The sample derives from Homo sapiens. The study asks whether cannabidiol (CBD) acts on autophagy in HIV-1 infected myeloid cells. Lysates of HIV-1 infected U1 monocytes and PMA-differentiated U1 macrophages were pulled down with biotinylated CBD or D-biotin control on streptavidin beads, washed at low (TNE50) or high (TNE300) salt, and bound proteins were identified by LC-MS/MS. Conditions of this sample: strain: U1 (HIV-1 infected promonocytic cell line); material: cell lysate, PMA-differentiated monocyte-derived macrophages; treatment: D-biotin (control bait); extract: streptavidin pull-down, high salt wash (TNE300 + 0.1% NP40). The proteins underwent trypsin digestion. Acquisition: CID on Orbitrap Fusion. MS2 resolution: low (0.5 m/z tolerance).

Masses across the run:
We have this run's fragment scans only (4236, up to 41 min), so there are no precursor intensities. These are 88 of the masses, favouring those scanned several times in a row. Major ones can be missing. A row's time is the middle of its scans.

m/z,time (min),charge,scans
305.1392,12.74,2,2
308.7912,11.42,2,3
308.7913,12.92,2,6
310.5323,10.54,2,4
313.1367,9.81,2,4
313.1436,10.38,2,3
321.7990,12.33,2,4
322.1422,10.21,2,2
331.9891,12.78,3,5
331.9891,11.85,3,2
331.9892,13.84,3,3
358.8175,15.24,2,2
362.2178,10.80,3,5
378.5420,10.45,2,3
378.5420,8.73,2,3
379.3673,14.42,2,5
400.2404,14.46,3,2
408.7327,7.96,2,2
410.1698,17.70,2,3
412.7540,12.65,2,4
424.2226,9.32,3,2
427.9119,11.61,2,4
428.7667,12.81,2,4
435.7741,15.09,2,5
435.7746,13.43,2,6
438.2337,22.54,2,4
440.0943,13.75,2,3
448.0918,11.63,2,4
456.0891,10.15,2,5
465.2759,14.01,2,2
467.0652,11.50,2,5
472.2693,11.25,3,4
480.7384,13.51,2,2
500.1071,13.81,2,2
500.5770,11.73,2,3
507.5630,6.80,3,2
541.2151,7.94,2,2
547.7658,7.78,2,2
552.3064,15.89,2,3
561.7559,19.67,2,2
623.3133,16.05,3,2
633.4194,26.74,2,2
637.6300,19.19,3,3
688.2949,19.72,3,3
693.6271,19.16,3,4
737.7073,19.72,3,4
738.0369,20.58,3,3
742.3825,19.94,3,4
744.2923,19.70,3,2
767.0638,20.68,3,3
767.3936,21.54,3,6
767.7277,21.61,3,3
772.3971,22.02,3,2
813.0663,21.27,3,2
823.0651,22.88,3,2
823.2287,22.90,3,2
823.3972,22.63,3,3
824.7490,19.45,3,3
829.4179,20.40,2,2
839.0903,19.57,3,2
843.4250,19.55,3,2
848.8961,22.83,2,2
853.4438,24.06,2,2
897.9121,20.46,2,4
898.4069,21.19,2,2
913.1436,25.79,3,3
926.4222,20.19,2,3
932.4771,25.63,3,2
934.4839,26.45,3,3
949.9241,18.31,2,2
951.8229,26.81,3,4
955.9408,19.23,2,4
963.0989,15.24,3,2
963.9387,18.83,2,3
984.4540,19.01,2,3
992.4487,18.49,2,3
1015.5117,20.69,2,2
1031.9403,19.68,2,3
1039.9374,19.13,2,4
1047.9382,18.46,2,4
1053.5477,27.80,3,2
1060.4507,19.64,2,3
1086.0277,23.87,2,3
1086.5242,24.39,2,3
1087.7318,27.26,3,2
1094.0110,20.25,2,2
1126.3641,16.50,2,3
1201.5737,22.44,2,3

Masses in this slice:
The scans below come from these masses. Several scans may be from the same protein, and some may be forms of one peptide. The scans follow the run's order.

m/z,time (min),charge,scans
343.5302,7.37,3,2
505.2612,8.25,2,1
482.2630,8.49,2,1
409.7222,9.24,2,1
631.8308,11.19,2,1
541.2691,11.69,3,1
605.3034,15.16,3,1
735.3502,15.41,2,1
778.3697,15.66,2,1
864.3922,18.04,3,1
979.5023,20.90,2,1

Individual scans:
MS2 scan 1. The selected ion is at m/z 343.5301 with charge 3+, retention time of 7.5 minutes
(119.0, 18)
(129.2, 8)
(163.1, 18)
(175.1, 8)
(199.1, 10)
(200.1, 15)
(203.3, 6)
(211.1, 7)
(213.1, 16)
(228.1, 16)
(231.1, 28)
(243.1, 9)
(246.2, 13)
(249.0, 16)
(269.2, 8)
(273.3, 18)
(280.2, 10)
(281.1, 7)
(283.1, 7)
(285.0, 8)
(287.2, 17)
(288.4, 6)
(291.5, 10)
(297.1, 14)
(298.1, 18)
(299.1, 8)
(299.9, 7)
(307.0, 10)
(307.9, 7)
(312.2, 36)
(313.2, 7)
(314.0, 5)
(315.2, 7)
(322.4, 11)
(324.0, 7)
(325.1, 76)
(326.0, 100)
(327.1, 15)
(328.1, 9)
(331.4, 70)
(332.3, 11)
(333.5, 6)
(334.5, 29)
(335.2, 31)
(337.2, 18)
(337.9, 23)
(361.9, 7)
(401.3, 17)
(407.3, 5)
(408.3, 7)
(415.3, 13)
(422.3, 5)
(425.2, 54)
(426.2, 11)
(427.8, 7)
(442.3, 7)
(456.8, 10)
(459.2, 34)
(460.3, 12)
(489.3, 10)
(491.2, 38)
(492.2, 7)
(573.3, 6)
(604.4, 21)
Peptide: RYNGLIHR - almost certain
From: Large ribosomal subunit protein eL28 (RPL28, P46779)
Identified fragments:
y1 175.1
y2 312.2
y3 425.2
b4 491.2
b4 2+ 246.2
b5 604.4
y3-H2O 407.3
a1 129.2
y3 M+1 426.2
b4 M+1 492.2

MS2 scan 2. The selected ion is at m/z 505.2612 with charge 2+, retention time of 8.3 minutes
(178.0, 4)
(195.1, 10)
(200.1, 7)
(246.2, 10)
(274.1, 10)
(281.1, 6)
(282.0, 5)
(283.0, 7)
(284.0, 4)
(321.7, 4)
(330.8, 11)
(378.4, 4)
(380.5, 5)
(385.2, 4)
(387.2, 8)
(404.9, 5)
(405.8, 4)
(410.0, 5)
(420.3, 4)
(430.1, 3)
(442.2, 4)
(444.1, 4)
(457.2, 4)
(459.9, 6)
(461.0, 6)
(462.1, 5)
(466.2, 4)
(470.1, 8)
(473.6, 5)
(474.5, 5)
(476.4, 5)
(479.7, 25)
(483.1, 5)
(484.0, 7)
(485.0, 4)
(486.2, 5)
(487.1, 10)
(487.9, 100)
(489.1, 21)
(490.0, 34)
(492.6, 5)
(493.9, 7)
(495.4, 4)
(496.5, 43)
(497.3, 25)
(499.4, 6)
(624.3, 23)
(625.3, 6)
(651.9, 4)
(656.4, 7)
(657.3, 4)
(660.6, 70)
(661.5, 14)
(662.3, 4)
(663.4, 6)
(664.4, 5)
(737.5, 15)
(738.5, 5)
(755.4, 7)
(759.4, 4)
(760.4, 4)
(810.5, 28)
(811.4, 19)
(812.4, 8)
Peptide: GAAMYELVR - more likely than not; else AKFENLC[Carbamidomethyl]K - less likely
Another sequence also explains some of the peaks.
From: V-type proton ATPase catalytic subunit A (ATP6V1A, P38606), if the peptide is right
Identified fragments, taking the likeliest candidate:
y2 274.1
y3 387.2
y6 810.5
b3 200.1
p-H2O 2+ 496.5

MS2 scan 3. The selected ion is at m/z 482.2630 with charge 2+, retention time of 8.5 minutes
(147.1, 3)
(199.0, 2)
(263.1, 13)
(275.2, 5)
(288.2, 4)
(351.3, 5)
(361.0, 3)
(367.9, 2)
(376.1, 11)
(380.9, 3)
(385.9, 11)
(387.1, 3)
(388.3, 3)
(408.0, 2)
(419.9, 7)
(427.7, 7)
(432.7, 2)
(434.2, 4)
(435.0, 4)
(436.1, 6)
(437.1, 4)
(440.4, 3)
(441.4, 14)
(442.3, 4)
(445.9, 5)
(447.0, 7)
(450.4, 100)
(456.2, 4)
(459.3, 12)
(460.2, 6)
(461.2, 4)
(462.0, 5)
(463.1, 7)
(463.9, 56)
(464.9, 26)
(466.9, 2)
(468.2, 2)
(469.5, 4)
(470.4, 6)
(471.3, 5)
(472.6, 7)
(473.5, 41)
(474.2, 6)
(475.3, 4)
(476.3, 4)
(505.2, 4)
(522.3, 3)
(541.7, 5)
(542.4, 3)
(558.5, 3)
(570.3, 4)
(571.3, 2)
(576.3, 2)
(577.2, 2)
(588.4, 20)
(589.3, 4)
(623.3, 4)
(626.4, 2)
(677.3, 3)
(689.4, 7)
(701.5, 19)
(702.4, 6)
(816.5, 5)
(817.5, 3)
Peptide: M[Oxidation]DIEALKK - almost certain
From: Large ribosomal subunit protein uL1 (RPL10A, P62906)
Identified fragments:
y1 147.1
y2 275.2
y3 388.3
y4 459.3
y5 588.4
y6 701.5
y7 816.5
b2 263.1
b3 376.1
b4 505.2
b5 576.3
b6 689.4
y4-H2O 441.4
y5-H2O 570.3
p-H2O 2+ 473.5
y5 M+1 589.3
y6 M+1 702.4

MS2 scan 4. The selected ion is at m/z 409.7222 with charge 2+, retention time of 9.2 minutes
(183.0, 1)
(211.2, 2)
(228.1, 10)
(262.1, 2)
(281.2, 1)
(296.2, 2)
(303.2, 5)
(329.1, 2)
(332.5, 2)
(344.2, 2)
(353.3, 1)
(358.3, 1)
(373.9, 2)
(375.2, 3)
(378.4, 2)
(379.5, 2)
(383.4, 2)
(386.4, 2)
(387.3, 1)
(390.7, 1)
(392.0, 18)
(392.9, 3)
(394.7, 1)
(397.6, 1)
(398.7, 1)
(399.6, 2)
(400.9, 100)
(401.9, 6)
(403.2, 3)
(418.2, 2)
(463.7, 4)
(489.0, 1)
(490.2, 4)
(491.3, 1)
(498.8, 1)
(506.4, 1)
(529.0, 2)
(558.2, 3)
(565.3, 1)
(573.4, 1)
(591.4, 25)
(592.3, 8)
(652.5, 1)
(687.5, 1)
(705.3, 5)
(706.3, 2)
Peptide: INTDLSR - almost certain
From: Large ribosomal subunit protein uL4 (RPL4, P36578)
Identified fragments:
y2 262.1
y3 375.2
y4 490.2
y5 591.4
y6 705.3
b2 228.1
b3 329.1
p-H2O 2+ 400.9
y4 M+1 491.3
y5 M+1 592.3
y6 M+1 706.3

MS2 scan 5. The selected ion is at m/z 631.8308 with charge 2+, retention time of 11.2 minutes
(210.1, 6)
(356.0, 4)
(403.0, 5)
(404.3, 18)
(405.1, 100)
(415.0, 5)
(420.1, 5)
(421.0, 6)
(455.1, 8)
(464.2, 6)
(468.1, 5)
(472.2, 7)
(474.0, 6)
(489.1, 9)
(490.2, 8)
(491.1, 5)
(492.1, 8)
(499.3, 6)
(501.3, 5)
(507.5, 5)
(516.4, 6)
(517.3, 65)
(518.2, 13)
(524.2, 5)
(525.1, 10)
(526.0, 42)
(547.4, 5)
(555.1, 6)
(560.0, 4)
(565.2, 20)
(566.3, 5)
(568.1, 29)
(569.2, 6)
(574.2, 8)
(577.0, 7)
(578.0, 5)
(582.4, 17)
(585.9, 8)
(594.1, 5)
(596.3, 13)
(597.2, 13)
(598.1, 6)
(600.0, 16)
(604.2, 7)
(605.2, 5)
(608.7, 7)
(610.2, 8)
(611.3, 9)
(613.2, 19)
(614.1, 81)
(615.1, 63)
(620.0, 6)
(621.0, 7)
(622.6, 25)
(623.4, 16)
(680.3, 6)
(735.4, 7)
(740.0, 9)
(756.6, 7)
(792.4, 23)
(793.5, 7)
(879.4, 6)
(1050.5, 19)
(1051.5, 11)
Peptide: VLGGGSGGITM[Oxidation]AAR - almost certain
From: Sulfide:quinone oxidoreductase, mitochondrial (SQOR, Q9Y6N5)
Identified fragments:
y4 464.2
y5 565.2
y7 735.4
y8 792.4
y9 879.4
y12 1050.5
y12 2+ 526.0
y13 2+ 582.4
b9-H2O 680.3
p-H2O 2+ 622.6
y5 M+1 566.3
y8 M+1 793.5
y12 M+1 1051.5

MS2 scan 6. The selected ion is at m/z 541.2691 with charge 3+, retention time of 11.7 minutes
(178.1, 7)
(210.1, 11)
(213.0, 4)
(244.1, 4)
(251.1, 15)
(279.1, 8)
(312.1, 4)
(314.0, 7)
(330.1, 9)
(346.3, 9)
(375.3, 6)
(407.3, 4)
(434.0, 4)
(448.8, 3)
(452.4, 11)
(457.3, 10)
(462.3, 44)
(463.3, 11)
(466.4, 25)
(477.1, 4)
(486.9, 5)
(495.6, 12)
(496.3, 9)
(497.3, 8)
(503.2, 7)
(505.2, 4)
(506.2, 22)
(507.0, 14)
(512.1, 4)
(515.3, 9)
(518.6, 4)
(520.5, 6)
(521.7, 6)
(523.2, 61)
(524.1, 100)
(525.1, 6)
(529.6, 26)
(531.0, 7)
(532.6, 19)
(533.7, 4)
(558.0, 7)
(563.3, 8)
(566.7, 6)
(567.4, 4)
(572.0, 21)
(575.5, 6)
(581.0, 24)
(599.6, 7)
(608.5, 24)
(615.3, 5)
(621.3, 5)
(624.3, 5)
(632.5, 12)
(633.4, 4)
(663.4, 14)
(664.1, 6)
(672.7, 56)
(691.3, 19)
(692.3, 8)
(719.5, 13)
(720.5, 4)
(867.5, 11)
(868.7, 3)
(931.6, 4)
Peptide: DYQRQPDSGISSIR - almost certain
From: Dolichyl-diphosphooligosaccharide--protein glycosyltransferase subunit 1 (RPN1, P04843)
Identified fragments:
y3 375.3
y4 462.3
y5 575.5
y6 632.5
y7 719.5
y9 931.6
y9 2+ 466.4
y11 2+ 608.5
y12 2+ 672.7
b2 279.1
b3 407.3
b4 563.3
b5 691.3
b5 2+ 346.3
b7 2+ 452.4
b8 2+ 495.6
b9 2+ 524.1
b10 2+ 581.0
b11 2+ 624.3
y9-H2O 2+ 457.3
b9-H2O 2+ 515.3
b10-H2O 2+ 572.0
a2 251.1
y12-H2O 2+ or a5 663.4
y4 M+1 463.3
y6 M+1 633.4
b5 M+1 692.3
y7 M+1 720.5

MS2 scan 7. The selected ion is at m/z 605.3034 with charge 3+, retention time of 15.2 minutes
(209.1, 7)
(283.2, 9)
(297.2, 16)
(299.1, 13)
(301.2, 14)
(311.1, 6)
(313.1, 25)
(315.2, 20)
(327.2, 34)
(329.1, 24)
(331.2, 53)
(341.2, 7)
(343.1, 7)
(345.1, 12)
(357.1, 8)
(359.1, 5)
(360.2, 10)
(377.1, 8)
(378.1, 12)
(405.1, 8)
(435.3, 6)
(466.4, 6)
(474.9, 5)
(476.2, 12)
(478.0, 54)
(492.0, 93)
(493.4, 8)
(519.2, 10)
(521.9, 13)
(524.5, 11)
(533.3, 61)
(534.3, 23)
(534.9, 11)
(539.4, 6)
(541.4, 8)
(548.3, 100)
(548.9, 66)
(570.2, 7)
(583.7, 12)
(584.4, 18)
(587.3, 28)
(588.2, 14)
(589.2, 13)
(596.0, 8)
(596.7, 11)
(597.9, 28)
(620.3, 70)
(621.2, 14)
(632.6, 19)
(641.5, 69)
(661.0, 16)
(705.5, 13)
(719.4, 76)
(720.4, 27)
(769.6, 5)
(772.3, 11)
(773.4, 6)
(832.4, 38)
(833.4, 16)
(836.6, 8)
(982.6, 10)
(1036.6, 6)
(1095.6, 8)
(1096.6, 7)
Peptide: AAFHPTM[Oxidation]PLIVSGADDR - almost certain
From: Coatomer subunit alpha (COPA, P53621)
Identified fragments:
y3 405.1
y4 476.2
y5 533.3
y6 620.3
y7 719.4
y7 2+ 360.2
y8 832.4
y10 2+ 521.9
y15 2+ 836.6
b5 524.5
b6 2+ 313.1
b7 772.3
b8 2+ 435.3
b9 982.6
b9 2+ 492.0
b10 1095.6
b10 2+ 548.3
b11 2+ 597.9
b12 2+ 641.5
b14 2+ 705.5
b10-H2O 2+ 539.4
b12-H2O 2+ 632.6
b13-H2O 2+ 661.0
y5 M+1 534.3
y6 M+1 621.2
y7 M+1 720.4
b7 M+1 773.4
y8 M+1 833.4
b10 M+1 1096.6

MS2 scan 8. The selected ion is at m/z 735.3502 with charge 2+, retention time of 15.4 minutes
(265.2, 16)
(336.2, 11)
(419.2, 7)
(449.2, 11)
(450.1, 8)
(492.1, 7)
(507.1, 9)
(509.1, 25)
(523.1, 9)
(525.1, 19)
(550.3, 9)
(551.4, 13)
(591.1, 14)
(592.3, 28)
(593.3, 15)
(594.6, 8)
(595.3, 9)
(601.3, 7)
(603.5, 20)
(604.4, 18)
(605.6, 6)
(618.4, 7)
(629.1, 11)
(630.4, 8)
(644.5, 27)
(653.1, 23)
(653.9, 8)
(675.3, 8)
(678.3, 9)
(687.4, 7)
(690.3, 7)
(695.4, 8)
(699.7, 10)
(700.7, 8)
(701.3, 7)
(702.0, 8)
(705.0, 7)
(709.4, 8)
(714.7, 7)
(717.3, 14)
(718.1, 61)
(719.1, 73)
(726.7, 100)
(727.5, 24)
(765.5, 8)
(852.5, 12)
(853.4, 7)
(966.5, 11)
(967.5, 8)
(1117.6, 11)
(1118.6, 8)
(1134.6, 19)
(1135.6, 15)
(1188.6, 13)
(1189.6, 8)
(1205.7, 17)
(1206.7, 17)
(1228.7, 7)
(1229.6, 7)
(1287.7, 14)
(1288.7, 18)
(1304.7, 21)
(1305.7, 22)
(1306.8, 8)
Peptide: QLDFNSSKDVAVM[Oxidation] - almost certain
From: Coatomer subunit alpha (COPA, P53621)
Identified fragments:
y2 265.2
y3 336.2
y5 550.3
y6 678.3
y7 765.5
y8 852.5
y9 966.5
y11 1228.7
b5 618.4
b10 1134.6
b11 1205.7
b11 2+ 603.5
b12 1304.7
b12 2+ 653.1
b5-NH3 601.3
b6-H2O 687.4
b10-NH3 1117.6
b11-NH3 1188.6
b12-NH3 1287.7
p-H2O 2+ 726.7
y8 M+1 853.4
y9 M+1 967.5
b10-NH3 M+1 1118.6
b10 M+1 1135.6
b11-NH3 M+1 1189.6

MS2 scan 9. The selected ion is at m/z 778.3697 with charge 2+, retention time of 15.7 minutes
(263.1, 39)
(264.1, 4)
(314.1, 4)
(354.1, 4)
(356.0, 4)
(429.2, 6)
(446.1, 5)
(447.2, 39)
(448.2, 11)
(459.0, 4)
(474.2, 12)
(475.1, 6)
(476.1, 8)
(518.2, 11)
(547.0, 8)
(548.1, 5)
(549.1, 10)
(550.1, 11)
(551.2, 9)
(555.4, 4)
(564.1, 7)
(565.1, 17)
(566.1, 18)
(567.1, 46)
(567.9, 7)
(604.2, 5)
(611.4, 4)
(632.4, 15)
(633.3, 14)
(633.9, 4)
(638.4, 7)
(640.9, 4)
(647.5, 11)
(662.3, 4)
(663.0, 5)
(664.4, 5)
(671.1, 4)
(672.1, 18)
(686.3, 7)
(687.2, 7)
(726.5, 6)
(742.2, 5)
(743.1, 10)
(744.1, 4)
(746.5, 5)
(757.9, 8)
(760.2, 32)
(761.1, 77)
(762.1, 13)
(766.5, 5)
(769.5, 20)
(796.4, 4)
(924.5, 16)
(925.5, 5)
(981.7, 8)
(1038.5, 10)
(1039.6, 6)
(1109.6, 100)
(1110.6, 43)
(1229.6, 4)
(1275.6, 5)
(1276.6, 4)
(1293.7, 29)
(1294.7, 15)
Peptide: NVLGHM[Oxidation]QQGGAPSPF - almost certain
From: ATP-dependent 6-phosphofructokinase, platelet type (PFKP, Q01813)
Identified fragments:
y2 263.1
y4 447.2
y5 518.2
y7 632.4
y8 760.2
y12 1229.6
y13 2+ 672.1
b7 796.4
b8 924.5
b10 1038.5
b11 1109.6
b13 1293.7
b13 2+ 647.5
y4-H2O 429.2
b13-H2O 1275.6
p-H2O 2+ 769.5
y4 M+1 448.2
b8 M+1 925.5
b10 M+1 1039.6
b11 M+1 1110.6
b13 M+1 1294.7

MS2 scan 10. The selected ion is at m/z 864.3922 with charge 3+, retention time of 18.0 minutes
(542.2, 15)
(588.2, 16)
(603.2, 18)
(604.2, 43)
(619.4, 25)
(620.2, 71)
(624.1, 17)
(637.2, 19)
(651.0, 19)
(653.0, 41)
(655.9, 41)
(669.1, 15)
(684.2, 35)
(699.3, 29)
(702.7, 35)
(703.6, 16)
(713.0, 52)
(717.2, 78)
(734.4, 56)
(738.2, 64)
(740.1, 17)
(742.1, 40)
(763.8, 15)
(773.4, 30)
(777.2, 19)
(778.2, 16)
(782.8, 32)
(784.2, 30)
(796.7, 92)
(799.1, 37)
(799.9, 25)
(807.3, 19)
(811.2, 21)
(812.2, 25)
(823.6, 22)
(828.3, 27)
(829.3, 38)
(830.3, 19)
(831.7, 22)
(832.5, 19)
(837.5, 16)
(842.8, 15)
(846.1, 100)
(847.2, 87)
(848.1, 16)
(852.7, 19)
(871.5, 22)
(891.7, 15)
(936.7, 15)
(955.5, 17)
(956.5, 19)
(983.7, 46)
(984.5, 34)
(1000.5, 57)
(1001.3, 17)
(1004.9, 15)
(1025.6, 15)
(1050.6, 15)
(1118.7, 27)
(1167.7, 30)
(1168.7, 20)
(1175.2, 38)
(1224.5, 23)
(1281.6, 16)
Peptide: IEIWVM[Oxidation]HEIGGPNVESC[Carbamidomethyl]GEGSM[Oxidation]K - highly likely
From: ADP-ribosyl cyclase/cyclic ADP-ribose hydrolase 2 (BST1, Q10588)
Identified fragments:
y7 784.2
y8 871.5
y9 1000.5
y12 2+ 655.9
y14 2+ 713.0
y19 2+ 1025.6
y20 2+ 1118.7
y21 2+ 1175.2
b4 542.2
b9 1167.7
b10 1224.5
b11 1281.6
b14 2+ 796.7
b17 2+ 984.5
y13 2+ or y19 3+ 684.2
y9 M+1 1001.3
b9 M+1 1168.7

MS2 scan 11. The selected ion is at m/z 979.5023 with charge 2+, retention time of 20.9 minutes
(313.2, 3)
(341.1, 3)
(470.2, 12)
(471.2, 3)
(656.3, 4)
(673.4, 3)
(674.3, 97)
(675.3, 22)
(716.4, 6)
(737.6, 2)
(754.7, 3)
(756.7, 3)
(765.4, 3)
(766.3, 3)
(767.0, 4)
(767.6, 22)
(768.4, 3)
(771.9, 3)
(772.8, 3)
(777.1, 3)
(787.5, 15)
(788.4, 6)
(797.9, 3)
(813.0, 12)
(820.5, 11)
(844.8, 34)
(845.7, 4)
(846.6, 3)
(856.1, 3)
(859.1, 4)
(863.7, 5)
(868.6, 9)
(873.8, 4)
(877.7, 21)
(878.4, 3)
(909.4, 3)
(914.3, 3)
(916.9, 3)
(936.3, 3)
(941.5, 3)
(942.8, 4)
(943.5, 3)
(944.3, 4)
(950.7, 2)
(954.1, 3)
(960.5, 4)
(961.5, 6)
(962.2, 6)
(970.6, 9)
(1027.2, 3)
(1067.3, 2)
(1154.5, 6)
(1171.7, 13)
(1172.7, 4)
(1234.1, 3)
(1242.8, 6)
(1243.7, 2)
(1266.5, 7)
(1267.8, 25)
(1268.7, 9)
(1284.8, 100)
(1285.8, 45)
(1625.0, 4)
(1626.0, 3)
Peptide: QLSSSGRPTASVIPSGVEW - almost certain
From: Sulfide:quinone oxidoreductase, mitochondrial (SQOR, Q9Y6N5)
Identified fragments:
y6 674.3
y7 787.5
y12 1242.8
y15 2+ 771.9
y17 2+ 859.1
b7 716.4
b12 1171.7
b13 1284.8
b17 1625.0
b17 2+ 813.0
b18 2+ 877.7
y6-H2O 656.3
b13-NH3 1267.8
y8-H2O or b18-H2O 2+ 868.6
p-H2O 2+ 970.6
y6 M+1 675.3
y7 M+1 788.4
b12 M+1 1172.7
y12 M+1 1243.7
b13-NH3 M+1 1268.7
b13 M+1 1285.8
b17 M+1 1626.0

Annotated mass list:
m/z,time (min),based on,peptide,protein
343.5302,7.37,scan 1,RYNGLIHR,RPL28
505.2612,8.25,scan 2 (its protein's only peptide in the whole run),GAAMYELVR (uncertain),"ATP6V1A, if the peptide is right (rests on one peptide)"
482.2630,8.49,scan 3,M[Oxidation]DIEALKK,RPL10A
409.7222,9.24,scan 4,INTDLSR,RPL4
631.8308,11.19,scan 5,VLGGGSGGITM[Oxidation]AAR,SQOR
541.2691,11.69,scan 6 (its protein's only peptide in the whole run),DYQRQPDSGISSIR,RPN1 (rests on one peptide)
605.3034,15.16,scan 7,AAFHPTM[Oxidation]PLIVSGADDR,COPA
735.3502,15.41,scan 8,QLDFNSSKDVAVM[Oxidation],COPA
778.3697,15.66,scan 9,NVLGHM[Oxidation]QQGGAPSPF,PFKP
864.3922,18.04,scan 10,IEIWVM[Oxidation]HEIGGPNVESC[Carbamidomethyl]GEGSM[Oxidation]K,BST1
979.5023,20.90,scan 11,QLSSSGRPTASVIPSGVEW,SQOR

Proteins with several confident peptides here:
- Scans 5 and 11: 2 peptides of Sulfide:quinone oxidoreductase, mitochondrial (SQOR, Q9Y6N5). These scans cover residues 48-61 and 95-113 of its 450 residues.
- Scans 7 and 8: 2 peptides of Coatomer subunit alpha (COPA, P53621). These scans cover residues 211-227 and 343-355 of its 1224 residues.